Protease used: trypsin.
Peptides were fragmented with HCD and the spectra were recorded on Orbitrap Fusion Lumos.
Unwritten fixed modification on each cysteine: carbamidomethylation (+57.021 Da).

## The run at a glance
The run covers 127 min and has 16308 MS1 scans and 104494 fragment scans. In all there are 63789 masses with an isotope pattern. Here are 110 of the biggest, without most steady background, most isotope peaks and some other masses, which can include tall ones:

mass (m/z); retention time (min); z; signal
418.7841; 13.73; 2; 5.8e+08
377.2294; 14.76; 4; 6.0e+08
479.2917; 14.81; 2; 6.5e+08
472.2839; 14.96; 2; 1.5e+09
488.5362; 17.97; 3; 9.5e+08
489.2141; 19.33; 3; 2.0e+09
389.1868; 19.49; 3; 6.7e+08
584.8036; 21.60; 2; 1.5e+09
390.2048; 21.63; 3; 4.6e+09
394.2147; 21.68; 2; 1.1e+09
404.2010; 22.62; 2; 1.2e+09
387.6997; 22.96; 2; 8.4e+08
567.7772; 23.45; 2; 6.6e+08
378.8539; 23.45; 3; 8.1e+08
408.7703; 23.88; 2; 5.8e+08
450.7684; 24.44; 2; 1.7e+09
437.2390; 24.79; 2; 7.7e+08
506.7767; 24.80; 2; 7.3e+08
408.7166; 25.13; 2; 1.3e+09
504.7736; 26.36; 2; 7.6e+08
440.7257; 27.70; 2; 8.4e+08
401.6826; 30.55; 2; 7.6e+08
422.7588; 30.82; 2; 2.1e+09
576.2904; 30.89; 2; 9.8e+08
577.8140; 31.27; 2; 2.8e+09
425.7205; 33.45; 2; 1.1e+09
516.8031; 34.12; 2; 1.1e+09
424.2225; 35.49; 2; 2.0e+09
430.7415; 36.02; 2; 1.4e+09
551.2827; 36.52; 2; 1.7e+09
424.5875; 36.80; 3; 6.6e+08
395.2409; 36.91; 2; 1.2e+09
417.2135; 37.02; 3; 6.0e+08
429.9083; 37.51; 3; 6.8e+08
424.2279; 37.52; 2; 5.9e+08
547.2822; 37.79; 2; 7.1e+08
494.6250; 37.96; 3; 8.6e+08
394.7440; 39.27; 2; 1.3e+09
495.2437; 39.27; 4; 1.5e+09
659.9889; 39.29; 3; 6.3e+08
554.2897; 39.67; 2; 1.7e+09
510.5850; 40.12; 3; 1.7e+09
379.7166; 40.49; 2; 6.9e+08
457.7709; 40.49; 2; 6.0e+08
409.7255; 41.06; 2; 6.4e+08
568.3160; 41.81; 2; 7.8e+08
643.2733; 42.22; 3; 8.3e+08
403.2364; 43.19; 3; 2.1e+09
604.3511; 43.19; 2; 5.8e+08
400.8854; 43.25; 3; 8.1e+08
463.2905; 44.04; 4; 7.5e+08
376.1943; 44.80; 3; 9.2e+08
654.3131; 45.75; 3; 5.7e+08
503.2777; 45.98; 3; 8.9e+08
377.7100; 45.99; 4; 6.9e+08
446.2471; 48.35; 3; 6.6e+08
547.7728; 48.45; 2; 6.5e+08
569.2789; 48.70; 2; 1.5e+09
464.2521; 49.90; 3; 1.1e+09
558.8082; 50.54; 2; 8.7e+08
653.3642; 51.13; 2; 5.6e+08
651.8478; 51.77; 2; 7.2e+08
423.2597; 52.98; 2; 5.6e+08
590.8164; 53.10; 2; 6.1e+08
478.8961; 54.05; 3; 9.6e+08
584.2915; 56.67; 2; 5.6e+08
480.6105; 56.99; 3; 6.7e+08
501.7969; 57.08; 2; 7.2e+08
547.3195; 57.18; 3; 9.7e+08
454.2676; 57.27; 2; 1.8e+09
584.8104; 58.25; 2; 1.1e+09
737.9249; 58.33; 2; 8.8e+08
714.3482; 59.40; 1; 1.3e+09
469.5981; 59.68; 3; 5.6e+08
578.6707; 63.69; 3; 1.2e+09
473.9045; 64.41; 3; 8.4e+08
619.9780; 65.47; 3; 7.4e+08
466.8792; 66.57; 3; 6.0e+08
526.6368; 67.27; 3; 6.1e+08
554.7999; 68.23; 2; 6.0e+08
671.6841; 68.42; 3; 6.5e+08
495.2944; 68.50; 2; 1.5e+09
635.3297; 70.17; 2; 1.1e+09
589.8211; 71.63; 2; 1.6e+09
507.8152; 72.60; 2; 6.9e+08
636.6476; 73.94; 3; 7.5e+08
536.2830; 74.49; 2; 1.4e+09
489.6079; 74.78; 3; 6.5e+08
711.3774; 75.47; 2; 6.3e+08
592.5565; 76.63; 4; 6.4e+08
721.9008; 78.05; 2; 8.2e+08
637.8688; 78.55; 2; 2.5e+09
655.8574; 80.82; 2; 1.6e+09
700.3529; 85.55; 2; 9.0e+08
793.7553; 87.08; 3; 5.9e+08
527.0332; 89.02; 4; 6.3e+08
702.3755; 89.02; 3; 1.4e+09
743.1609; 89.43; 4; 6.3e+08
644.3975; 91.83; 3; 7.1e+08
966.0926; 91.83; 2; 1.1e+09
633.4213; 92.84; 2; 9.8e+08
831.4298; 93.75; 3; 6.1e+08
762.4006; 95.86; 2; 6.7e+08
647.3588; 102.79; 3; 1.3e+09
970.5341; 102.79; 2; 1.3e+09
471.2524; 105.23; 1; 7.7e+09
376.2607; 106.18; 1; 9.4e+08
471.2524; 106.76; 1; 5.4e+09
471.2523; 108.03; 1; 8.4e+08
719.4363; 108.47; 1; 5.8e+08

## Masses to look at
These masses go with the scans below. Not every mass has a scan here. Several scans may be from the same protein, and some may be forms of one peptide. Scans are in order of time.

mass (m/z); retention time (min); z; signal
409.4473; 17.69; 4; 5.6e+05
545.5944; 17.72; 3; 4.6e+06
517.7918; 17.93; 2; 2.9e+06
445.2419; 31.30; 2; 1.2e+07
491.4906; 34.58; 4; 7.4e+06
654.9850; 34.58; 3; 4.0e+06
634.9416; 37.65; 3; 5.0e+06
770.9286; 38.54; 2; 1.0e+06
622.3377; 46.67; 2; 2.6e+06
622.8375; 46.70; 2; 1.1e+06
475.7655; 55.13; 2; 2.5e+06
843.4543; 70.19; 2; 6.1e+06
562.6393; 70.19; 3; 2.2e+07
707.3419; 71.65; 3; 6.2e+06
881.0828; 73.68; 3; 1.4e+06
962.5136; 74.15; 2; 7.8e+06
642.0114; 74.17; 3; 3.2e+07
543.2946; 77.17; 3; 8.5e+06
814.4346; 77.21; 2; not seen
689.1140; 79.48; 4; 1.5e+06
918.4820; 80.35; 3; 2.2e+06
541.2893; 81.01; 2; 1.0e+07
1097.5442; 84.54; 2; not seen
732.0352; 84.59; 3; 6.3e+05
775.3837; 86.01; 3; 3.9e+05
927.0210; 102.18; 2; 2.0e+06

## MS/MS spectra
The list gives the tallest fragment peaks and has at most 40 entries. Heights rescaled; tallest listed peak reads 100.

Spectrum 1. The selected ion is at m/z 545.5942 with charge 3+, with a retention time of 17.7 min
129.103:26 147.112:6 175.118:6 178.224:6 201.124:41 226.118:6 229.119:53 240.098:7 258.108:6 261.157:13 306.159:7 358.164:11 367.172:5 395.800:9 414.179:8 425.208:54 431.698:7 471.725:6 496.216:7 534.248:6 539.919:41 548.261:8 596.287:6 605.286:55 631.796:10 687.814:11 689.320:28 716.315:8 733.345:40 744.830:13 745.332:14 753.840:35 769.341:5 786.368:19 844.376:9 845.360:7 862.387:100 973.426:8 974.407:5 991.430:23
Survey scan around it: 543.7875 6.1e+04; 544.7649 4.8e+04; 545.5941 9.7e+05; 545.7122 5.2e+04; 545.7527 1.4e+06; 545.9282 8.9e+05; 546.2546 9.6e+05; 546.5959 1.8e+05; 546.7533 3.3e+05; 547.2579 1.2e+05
Sequences that fit:
  KEDALNDTRDSENK (prob. 0.99)
Explained peaks: 425.208 (y7^2), 539.919 (parent-17^3), 753.840 (y13^2), 689.320 (y12^2), 129.103 (y1-18), 786.368 (b7), 745.332 (y13-17^2), 744.830 (b13^2), 261.157 (y2), 687.814 (b12^2), 147.112 (y1), 596.287 (y10^2), 769.341 (b7-17)
Likely also present: VEEQGNQMR, 2+, precursor 545.75. Ions: 175.118 (y1), 229.119 (b2), 306.159 (y2), 358.164 (b3), 548.261 (y4), 605.286 (y5), 733.345 (y6), 862.387 (y7), 991.430 (y8)

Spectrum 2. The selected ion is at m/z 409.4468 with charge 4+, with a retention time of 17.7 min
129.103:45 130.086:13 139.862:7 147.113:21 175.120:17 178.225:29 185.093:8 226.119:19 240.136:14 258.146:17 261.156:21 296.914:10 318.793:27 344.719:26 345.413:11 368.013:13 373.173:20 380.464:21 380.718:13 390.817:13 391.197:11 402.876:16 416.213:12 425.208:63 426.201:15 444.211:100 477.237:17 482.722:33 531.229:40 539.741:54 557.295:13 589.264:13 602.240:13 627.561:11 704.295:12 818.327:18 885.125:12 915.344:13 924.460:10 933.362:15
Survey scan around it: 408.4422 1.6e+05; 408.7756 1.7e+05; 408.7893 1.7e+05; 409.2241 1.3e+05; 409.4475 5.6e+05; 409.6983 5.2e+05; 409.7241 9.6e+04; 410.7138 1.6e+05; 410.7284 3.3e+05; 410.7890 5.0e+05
The same neutral mass as scan 1, at another charge and at about the same time. Shared peaks include that scan's y1, y2 and y7^2.
Sequences that fit:
  KEDALNDTRDSENK (prob. 0.99)
Explained peaks: 444.211 (b4), 425.208 (y7^2), 539.741 (y9^2), 129.103 (y1-18), 531.229 (y9-17^2), 482.722 (y8^2), 261.156 (y2), 147.113 (y1), 373.173 (b3), 258.146 (b2), 477.237 (y4), 426.201 (b4-18), 240.136 (b2-18), 130.086 (y1-17), 557.295 (b5), 416.213 (a4)

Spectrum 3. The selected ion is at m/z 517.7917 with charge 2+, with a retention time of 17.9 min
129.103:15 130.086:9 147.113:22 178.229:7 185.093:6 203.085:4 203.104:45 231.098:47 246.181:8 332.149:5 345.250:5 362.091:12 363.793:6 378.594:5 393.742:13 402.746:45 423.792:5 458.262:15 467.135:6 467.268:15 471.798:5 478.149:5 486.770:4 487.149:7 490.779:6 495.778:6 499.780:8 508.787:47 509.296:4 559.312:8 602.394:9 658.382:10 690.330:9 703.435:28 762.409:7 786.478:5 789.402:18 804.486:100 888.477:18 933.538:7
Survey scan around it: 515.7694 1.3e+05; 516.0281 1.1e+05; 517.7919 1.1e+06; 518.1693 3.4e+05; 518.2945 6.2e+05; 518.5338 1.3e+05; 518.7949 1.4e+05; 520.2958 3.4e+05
Sequences that fit:
  TETTKEVVK (prob. 0.99)
Explained peaks: 804.486 (y7), 508.787 (parent-18^2), 231.098 (b2), 203.104 (a2), 402.746 (y7^2), 703.435 (y6), 147.113 (y1), 888.477 (b8), 789.402 (b7), 467.268 (y8^2), 129.103 (y1-18), 458.262 (y8-18^2), 393.742 (y7-18^2), 130.086 (y1-17), 690.330 (b6), 602.394 (y5), 246.181 (y2), 933.538 (y8), 345.250 (y3), 332.149 (b3), 786.478 (y7-18)

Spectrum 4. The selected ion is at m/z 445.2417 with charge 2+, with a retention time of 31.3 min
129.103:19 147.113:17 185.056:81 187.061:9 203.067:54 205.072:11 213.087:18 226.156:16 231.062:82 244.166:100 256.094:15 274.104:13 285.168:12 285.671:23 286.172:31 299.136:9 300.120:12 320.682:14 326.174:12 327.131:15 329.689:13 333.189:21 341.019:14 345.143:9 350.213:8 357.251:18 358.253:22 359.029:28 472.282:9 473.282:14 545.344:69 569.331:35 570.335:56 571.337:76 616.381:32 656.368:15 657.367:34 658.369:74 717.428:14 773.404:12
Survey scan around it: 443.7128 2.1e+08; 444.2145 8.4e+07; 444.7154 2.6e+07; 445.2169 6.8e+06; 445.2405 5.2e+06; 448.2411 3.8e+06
Sequences that fit:
  GDTAVLSAR (prob. 0.85)
Explained peaks: 545.344 (y5), 616.381 (y6), 333.189 (y3), 327.131 (b4-18), 256.094 (b3-18), 717.428 (y7), 274.104 (b3), 345.143 (b4), 350.213 (y7-18^2)
Likely also present: DDSPDLPK, 2+, precursor 443.71. Ions: 147.113 (y1), 231.062 (b2), 244.166 (y2), 357.251 (y3), 472.282 (y4), 569.331 (y5), 656.368 (y6)

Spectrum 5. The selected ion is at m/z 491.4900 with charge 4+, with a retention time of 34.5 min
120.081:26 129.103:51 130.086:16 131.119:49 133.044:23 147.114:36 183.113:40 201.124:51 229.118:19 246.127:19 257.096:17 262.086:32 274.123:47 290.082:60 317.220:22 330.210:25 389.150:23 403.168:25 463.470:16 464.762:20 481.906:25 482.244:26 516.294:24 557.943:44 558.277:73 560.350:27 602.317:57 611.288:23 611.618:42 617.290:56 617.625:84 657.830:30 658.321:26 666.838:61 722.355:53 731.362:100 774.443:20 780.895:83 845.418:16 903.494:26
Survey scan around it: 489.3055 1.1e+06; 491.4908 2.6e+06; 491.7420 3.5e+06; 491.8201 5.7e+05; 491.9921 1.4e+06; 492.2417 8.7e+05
Sequences that fit:
  LCEVEEGDKEDVDKAVK (prob. 0.99)
Explained peaks: 731.362 (y13^2), 617.625 (y16^3 iso1), 780.895 (y14^2), 666.838 (y12^2), 290.082 (CE internal), 602.317 (y11^2), 617.290 (y16^3), 722.355 (y13-18^2), 201.124 (EV-28 internal), 129.103 (y1-18), 274.123 (b2), 147.114 (y1), 262.086 (CE-28 internal), 657.830 (y12-18^2), 658.321 (y12-17^2), 403.168 (b3), 330.210 (y6^2), 516.294 (y9^2), 133.044 (Imm-C(cam)), 389.150 (CEV internal), 317.220 (y3), 774.443 (y7), 246.127 (a2), 229.118 (EV internal), 845.418 (y15^2), 130.086 (y1-17)

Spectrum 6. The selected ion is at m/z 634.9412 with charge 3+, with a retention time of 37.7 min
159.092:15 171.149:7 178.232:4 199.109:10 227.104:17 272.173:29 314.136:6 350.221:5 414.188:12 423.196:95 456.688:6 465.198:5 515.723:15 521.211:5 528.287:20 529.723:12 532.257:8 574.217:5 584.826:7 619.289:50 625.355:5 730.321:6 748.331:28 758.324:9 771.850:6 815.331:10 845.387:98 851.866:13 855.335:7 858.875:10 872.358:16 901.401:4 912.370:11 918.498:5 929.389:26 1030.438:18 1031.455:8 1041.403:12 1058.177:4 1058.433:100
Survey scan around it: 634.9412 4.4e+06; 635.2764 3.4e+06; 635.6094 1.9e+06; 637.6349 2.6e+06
Sequences that fit:
  WGQRDDGGGEPESMEPR (prob. 0.99)
Explained peaks: 1058.433 (b10), 845.387 (y7), 423.196 (y7^2), 619.289 (y5), 272.173 (y2), 748.331 (y6), 929.389 (b9), 1030.438 (a10), 227.104 (EP internal), 159.092 (Imm-W), 529.723 (b10^2), 414.188 (y7-18^2), 1041.403 (b10-17), 912.370 (b9-17), 199.109 (EP-28 internal), 858.875 (y16^2), 758.324 (b6), 532.257 (y4), 1031.455 (y9), 855.335 (b8-17), 730.321 (y6-18), 456.688 (b9-17^2), 314.136 (PES internal), 521.211 (b10-17^2), 574.217 (PESME internal), 465.198 (b9^2)

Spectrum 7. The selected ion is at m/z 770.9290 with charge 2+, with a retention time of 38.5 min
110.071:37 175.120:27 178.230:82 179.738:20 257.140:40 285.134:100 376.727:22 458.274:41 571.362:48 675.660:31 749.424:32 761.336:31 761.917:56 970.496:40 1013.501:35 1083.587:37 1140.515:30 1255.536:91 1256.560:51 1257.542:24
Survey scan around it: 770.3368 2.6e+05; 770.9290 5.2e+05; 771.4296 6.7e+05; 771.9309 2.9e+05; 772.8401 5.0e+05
Sequences that fit:
  RTTVLQSIPPSADR (prob. 0.60)
Explained peaks: 571.362 (b5), 458.274 (b4), 970.496 (y9), 1083.587 (y10), 175.120 (y1)

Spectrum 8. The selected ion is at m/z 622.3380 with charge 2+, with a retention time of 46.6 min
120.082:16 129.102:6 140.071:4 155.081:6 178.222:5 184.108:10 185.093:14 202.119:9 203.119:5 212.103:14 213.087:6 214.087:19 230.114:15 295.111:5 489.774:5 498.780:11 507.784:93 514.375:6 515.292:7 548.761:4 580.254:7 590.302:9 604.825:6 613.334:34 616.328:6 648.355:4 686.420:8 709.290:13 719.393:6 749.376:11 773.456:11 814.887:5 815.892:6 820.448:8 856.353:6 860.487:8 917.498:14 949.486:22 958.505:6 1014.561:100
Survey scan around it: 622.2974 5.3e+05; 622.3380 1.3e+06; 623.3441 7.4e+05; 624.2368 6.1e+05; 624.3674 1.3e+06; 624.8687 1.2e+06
Sequences that fit:
  QTPGSSGDIIIR (prob. 0.99)
Explained peaks: 1014.561 (y10), 507.784 (y10^2), 613.334 (parent-18^2), 230.114 (b2), 212.103 (b2-18), 498.780 (y10-18^2), 773.456 (y7), 202.119 (a2), 686.420 (y6), 860.487 (y8), 213.087 (b2-17), 155.081 (PG internal), 514.375 (y4)

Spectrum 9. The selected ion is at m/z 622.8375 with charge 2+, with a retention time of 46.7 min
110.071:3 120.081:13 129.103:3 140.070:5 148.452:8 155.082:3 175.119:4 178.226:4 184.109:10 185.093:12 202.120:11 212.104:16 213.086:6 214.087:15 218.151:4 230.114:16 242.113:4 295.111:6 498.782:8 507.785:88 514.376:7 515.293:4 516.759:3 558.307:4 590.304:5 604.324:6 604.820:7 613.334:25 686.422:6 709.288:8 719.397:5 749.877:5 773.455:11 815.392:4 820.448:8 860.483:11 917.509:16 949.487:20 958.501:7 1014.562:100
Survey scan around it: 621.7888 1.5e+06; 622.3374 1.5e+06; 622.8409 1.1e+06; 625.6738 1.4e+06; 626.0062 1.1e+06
Sequences that fit:
  QTPGSSGDIIIR with an M+1 precursor (prob. 0.99)
Explained peaks: 1014.562 (y10), 507.785 (y10^2), 613.334 (parent-18^2), 917.509 (y9), 212.104 (b2-18), 230.114 (b2), 202.120 (a2), 860.483 (y8), 773.455 (y7), 498.782 (y10-18^2), 514.376 (y4), 686.422 (y6), 213.086 (b2-17), 175.119 (y1), 558.307 (y11^2), 242.113 (PGS internal), 155.082 (PG internal)

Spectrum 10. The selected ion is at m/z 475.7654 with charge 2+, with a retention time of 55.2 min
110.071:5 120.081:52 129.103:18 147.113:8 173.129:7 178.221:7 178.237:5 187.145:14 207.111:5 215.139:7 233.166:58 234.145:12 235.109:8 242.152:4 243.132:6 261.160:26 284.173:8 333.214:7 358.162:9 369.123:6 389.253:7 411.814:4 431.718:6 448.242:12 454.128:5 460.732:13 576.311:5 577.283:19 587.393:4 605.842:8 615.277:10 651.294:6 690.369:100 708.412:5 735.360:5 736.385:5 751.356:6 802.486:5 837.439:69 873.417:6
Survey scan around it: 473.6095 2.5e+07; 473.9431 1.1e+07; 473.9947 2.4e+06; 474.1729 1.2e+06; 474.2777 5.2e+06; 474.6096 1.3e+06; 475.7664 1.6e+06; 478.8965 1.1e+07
Sequences that fit:
  IFLEDVSK (prob. 0.99)
Explained peaks: 690.369 (y6), 837.439 (y7), 233.166 (a2), 120.081 (Imm-F), 261.160 (b2), 577.283 (y5), 129.103 (y1-18), 234.145 (y2), 448.242 (y4), 358.162 (LED internal), 147.113 (y1), 333.214 (y3)

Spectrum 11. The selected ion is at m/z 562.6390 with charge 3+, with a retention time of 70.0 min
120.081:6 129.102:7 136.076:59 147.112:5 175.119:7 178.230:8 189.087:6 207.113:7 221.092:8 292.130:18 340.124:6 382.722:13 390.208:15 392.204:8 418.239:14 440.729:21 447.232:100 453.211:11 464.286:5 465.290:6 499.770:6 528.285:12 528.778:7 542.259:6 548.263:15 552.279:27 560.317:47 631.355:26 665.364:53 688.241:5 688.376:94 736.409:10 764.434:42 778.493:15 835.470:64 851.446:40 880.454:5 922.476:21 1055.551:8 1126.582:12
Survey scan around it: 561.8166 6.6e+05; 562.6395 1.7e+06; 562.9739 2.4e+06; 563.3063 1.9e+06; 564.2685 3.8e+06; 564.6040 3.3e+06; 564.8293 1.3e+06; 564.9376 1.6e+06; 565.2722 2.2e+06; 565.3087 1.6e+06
Sequences that fit:
  SHDIVLVAYGALGSQR (prob. 0.99)
Explained peaks: 447.232 (y4), 688.376 (y7), 835.470 (b8), 136.076 (Imm-Y), 665.364 (b6), 560.317 (y5), 764.434 (b7), 851.446 (y8), 552.279 (b5), 631.355 (y6), 922.476 (y9), 292.130 (AYG internal), 390.208 (y3), 418.239 (b8^2), 382.722 (b7^2), 528.285 (b10^2), 1126.582 (b11), 453.211 (b4), 221.092 (YG internal), 1055.551 (b10), 175.119 (y1), 499.770 (b9^2), 340.124 (b3)

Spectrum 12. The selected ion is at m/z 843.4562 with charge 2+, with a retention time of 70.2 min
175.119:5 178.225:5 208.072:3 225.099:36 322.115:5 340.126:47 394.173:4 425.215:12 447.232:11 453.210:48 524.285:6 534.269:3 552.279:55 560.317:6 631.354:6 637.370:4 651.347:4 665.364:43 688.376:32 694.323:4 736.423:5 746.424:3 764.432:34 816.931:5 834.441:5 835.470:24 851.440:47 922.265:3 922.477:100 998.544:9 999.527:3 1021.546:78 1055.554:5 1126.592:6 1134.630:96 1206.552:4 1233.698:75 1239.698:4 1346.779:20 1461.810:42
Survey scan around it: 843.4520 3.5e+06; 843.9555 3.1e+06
The same neutral mass as scan 11, at another charge and at about the same time. The peaks in common include scan 11's b11, y1, y4, y5, y6, y7, y8 and y9.
Sequences that fit:
  SHDIVLVAYGALGSQR (prob. 0.99)
Explained peaks: 922.477 (y9), 1134.630 (y11), 1021.546 (y10), 1233.698 (y12), 552.279 (b5), 453.210 (b4), 340.126 (b3), 851.440 (y8), 665.364 (b6), 1461.810 (y14), 225.099 (b2), 764.432 (b7), 688.376 (y7), 835.470 (b8), 1346.779 (y13), 425.215 (a4), 447.232 (y4), 1126.592 (b11), 524.285 (a5), 631.354 (y6), 560.317 (y5), 322.115 (b3-18), 1055.554 (b10), 175.119 (y1), 637.370 (a6), 534.269 (b5-18), 746.424 (b7-18)

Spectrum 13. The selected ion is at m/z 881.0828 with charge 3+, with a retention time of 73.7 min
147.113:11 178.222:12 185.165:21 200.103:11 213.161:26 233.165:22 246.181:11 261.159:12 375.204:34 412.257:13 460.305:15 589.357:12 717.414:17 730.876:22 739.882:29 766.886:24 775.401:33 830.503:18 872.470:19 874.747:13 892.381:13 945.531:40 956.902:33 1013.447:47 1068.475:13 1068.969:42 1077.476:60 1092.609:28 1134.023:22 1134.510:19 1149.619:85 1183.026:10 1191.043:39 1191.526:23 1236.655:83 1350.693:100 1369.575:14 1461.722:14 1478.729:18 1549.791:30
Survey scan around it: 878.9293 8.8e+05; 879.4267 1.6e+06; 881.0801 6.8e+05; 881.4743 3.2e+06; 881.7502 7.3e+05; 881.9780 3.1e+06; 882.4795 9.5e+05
Sequences that fit:
  IFNIQLEDEGIYECEAENNRGK (prob. 0.90)
Explained peaks: 1077.476 (y9), 1013.447 (y17^2), 1068.969 (y18-17^2), 1191.043 (y20^2), 375.204 (b3), 956.902 (y16^2), 1134.023 (y19^2), 233.165 (a2), 1369.575 (y11), 892.381 (y15^2), 1068.475 (y18-18^2), 261.159 (b2), 147.113 (y1)

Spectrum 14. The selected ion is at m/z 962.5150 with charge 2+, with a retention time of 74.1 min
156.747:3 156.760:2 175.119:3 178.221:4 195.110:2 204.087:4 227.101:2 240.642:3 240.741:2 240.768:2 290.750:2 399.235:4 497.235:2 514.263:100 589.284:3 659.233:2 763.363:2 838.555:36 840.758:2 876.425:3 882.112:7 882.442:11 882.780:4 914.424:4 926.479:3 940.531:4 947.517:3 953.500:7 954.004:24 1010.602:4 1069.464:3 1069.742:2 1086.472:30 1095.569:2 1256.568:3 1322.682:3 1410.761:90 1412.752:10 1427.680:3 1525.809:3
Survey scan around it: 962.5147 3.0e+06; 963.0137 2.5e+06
Sequences that fit:
  RLEDPSSEGDGILGPIIR (prob. 0.90)
Explained peaks: 514.263 (b4), 1410.761 (y14), 838.555 (y8), 1086.472 (b10), 954.004 (parent-17^2), 953.500 (parent-18^2), 914.424 (b8), 399.235 (b3), 1010.602 (y10), 1256.568 (b12), 175.119 (y1), 497.235 (b4-17)

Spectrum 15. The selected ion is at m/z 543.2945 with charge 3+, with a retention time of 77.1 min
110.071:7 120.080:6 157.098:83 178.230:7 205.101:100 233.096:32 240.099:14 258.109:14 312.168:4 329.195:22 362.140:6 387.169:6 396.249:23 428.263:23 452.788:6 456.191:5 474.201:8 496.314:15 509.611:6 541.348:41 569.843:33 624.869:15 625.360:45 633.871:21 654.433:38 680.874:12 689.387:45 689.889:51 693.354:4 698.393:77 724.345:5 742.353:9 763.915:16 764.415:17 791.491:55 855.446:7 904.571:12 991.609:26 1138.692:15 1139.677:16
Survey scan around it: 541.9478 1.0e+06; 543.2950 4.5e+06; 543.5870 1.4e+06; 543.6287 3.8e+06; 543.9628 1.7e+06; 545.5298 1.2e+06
Sequences that fit:
  TMEQFSIHIIVGPR (prob. 0.99)
Explained peaks: 205.101 (a2), 157.098 (VG internal), 698.393 (y12^2), 791.491 (y7), 689.889 (y12-18^2 iso1), 625.360 (y11-17^2), 689.387 (y12-18^2), 541.348 (y5), 654.433 (y6), 569.843 (y10^2), 233.096 (b2), 991.609 (y9), 428.263 (y4), 396.249 (y7^2), 329.195 (y3), 633.871 (y11^2), 764.415 (y13^2 iso1), 763.915 (y13^2), 624.869 (y11-18^2), 240.099 (EQ-18 internal), 258.109 (EQ internal), 904.571 (y8), 110.071 (Imm-H), 509.611 (y13^3), 362.140 (b3), 452.788 (y8^2), 120.080 (Imm-F), 312.168 (y3-17)

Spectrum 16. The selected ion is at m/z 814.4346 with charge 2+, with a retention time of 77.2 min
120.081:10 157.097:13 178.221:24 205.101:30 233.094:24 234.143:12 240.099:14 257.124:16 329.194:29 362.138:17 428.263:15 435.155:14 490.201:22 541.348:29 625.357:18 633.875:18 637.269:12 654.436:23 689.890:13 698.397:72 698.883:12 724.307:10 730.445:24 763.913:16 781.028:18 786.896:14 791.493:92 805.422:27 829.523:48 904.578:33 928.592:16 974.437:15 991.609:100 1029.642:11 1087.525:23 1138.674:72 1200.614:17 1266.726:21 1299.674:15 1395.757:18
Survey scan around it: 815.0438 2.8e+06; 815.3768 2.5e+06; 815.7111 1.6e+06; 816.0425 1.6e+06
Same neutral mass as scan 15, in a different charge state and at about the same time. The peaks in common include that scan's y5, y6, y7, y8, y9, y11^2, y12^2 and y13^2.
Sequences that fit:
  TMEQFSIHIIVGPR (prob. 0.99)
Explained peaks: 991.609 (y9), 791.493 (y7), 1138.674 (y10), 698.397 (y12^2), 904.578 (y8), 205.101 (a2), 329.194 (y3), 541.348 (y5), 805.422 (parent-18^2), 233.094 (b2), 1087.525 (b9), 654.436 (y6), 490.201 (b4), 1266.726 (y11), 625.357 (y11-17^2), 633.875 (y11^2), 1395.757 (y12), 1200.614 (b10), 362.138 (b3), 763.913 (y13^2), 974.437 (b8), 1299.674 (b11), 428.263 (y4), 157.097 (VG internal), 689.890 (y12-17^2), 637.269 (b5), 120.081 (Imm-F), 724.307 (b6)

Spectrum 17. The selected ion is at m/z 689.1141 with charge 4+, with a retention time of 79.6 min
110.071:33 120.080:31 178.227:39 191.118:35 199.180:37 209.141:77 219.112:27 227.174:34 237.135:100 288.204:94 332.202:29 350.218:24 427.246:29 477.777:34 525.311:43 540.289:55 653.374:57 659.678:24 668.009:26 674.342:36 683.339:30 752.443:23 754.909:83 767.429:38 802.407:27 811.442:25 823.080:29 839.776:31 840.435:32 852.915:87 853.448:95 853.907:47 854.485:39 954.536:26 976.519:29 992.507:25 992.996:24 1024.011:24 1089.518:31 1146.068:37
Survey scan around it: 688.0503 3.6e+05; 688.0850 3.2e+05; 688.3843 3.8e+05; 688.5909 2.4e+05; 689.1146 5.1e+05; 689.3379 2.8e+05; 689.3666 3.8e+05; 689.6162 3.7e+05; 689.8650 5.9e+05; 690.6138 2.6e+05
Sequences that fit:
  HVIIIMTDGLHNMGGDPVTVIHDIR (prob. 0.90)
Explained peaks: 237.135 (b2), 288.204 (y2), 852.915 (b16^2), 209.141 (a2), 653.374 (y5), 540.289 (y4), 525.311 (y9^2), 1146.068 (y21^2), 199.180 (II-28 internal), 227.174 (II internal), 110.071 (Imm-H), 1089.518 (y20^2), 839.776 (y23^3), 427.246 (y7^2), 332.202 (b3-18), 668.009 (b19^3), 992.507 (b19-18^2), 350.218 (b3), 992.996 (b19-17^2), 1024.011 (y19^2), 752.443 (y6)

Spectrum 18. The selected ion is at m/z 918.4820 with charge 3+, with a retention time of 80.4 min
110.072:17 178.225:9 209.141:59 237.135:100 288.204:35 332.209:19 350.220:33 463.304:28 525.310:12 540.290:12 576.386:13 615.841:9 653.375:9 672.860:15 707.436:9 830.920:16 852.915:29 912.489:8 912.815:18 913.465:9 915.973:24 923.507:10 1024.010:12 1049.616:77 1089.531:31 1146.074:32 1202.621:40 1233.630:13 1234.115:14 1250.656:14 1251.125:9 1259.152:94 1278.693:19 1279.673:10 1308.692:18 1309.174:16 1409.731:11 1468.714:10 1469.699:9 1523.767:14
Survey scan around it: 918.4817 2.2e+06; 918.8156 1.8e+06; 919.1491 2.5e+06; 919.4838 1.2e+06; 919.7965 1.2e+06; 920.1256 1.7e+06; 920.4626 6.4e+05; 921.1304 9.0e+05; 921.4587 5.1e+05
The same neutral mass as scan 17, at another charge. The peaks in common include that scan's b16^2, y2, y4, y5, y9^2, y19^2, y20^2 and y21^2.
Sequences that fit:
  HVIIIMTDGLHNMGGDPVTVIHDIR (prob. 0.99)
Explained peaks: 237.135 (b2), 1259.152 (y23^2), 1049.616 (y9), 209.141 (a2), 1202.621 (y22^2), 288.204 (y2), 350.220 (b3), 1146.074 (y21^2), 1089.531 (y20^2), 852.915 (b16^2), 463.304 (b4), 915.973 (y17^2), 332.209 (b3-18), 1278.693 (y12), 912.815 (parent-17^3), 1308.692 (y24^2), 110.072 (Imm-H), 830.920 (y15^2), 672.860 (b12^2), 1523.767 (y14), 1250.656 (y23-17^2), 1233.630 (b23^2), 576.386 (b5), 540.290 (y4), 525.310 (y9^2), 1024.010 (y19^2), 1409.731 (y13), 923.507 (b8), 707.436 (b6), 615.841 (b11^2), 653.375 (y5), 912.489 (parent-18^3)

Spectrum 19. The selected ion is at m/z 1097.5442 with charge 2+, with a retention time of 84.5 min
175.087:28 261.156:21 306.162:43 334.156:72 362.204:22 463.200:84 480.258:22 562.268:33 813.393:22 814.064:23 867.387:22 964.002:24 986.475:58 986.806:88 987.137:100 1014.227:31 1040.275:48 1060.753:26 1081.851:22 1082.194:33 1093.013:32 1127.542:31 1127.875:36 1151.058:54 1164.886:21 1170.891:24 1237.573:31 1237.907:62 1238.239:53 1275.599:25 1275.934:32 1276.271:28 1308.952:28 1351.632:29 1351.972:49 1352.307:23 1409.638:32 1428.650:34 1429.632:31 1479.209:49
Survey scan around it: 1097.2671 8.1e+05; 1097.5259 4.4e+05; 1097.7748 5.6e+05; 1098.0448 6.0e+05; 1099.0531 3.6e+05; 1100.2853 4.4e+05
Sequences that fit:
  NIITTEINSATDNPMVFASR (prob. 0.60)
  MAAGGAAGLREEQRYGLACGR (prob. 0.15)
The fragments do not clearly separate these candidates.
Explained peaks, taking the likeliest candidate: 1409.638 (y13), 480.258 (y4)

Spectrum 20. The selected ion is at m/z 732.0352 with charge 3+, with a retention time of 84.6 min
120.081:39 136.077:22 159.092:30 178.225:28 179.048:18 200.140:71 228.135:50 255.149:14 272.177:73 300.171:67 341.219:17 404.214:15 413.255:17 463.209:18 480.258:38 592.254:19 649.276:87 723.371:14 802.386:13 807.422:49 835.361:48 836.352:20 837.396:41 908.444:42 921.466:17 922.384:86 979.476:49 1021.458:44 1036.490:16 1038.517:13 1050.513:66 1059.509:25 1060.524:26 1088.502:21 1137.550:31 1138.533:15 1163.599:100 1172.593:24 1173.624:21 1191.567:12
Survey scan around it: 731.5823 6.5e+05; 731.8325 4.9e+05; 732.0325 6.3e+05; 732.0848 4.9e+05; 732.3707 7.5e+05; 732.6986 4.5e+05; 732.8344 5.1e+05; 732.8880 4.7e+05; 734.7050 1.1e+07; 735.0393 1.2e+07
Sequences that fit:
  NIITTEINSATDNPMVFASR (prob. 0.90)
Explained peaks: 200.140 (a2), 228.135 (b2), 807.422 (y7), 120.081 (Imm-F), 480.258 (y4), 1137.550 (y10), 341.219 (b3), 921.466 (y8), 1036.490 (y9), 404.214 (y7^2)
Likely also present: FKDTYFVTGIVSWGEGCAR, 3+, precursor 731.69. Ions: 463.209 (y4), 592.254 (y5), 649.276 (y6), 922.384 (y8), 1021.458 (y9), 1191.567 (y11)

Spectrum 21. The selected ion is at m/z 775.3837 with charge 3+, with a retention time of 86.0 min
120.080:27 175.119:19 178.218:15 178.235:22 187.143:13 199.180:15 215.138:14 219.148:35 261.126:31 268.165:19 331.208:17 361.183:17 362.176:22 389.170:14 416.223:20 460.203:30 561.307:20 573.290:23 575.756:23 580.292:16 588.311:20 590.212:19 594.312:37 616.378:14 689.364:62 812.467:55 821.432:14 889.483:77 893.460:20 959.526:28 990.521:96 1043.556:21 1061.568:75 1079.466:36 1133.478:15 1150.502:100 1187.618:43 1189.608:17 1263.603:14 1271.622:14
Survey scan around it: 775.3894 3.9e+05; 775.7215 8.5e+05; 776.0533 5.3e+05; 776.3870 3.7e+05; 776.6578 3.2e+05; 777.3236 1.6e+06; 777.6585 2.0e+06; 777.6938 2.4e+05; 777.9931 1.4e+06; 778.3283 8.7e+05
Sequences that fit:
  FVTNVCDWGALATISTQEGVR (prob. 0.99)
Explained peaks: 1150.502 (b10), 990.521 (y9), 889.483 (y8), 1061.568 (y10), 689.364 (y6), 1079.466 (b9), 219.148 (a2), 120.080 (Imm-F), 1043.556 (y10-18), 561.307 (b5), 588.311 (y5), 175.119 (y1), 331.208 (y3), 1133.478 (b10-17), 215.138 (TI internal), 1263.603 (b11), 187.143 (TI-28 internal)

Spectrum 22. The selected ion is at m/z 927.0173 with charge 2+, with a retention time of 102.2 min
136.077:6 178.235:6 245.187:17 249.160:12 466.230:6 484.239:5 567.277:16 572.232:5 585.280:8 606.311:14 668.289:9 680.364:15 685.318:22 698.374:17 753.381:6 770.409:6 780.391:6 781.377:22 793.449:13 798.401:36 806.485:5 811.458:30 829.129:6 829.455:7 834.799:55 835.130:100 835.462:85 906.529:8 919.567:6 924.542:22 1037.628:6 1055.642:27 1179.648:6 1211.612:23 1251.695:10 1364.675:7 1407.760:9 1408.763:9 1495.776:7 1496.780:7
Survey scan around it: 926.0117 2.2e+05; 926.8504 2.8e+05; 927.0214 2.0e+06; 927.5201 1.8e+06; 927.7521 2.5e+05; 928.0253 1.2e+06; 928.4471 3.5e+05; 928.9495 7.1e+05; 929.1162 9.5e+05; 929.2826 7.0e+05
Sequences that fit:
  ANQEELLPEGSITLIIL (prob. 0.90)
Explained peaks: 798.401 (b7), 1055.642 (y10), 781.377 (b7-17), 685.318 (b6), 245.187 (y2), 668.289 (b6-17), 1364.675 (b13-18), 1496.780 (b14 iso1), 1495.776 (b14), 1037.628 (y10-18), 770.409 (a7), 780.391 (b7-18), 572.232 (b5), 484.239 (PEGSI internal)

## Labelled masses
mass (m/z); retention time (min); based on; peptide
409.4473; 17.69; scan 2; KEDALNDTRDSENK
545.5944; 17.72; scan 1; KEDALNDTRDSENK
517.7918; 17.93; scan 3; TETTKEVVK
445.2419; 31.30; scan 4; GDTAVLSAR
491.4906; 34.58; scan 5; LCEVEEGDKEDVDKAVK
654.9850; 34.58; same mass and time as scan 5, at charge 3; LCEVEEGDKEDVDKAVK
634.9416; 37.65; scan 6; WGQRDDGGGEPESMEPR
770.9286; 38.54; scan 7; RTTVLQSIPPSADR (uncertain)
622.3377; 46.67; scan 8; QTPGSSGDIIIR
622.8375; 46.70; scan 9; QTPGSSGDIIIR with an M+1 precursor
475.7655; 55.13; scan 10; IFLEDVSK
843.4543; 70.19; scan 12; SHDIVLVAYGALGSQR
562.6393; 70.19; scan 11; SHDIVLVAYGALGSQR
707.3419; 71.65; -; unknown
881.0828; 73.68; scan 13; IFNIQLEDEGIYECEAENNRGK
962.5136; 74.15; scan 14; RLEDPSSEGDGILGPIIR
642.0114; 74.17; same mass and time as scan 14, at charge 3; RLEDPSSEGDGILGPIIR
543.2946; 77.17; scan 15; TMEQFSIHIIVGPR
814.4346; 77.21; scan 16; TMEQFSIHIIVGPR
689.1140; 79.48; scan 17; HVIIIMTDGLHNMGGDPVTVIHDIR
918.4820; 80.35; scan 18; HVIIIMTDGLHNMGGDPVTVIHDIR
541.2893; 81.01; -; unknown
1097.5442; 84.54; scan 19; NIITTEINSATDNPMVFASR (uncertain)
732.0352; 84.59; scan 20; NIITTEINSATDNPMVFASR
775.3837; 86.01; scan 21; FVTNVCDWGALATISTQEGVR
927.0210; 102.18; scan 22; ANQEELLPEGSITLIIL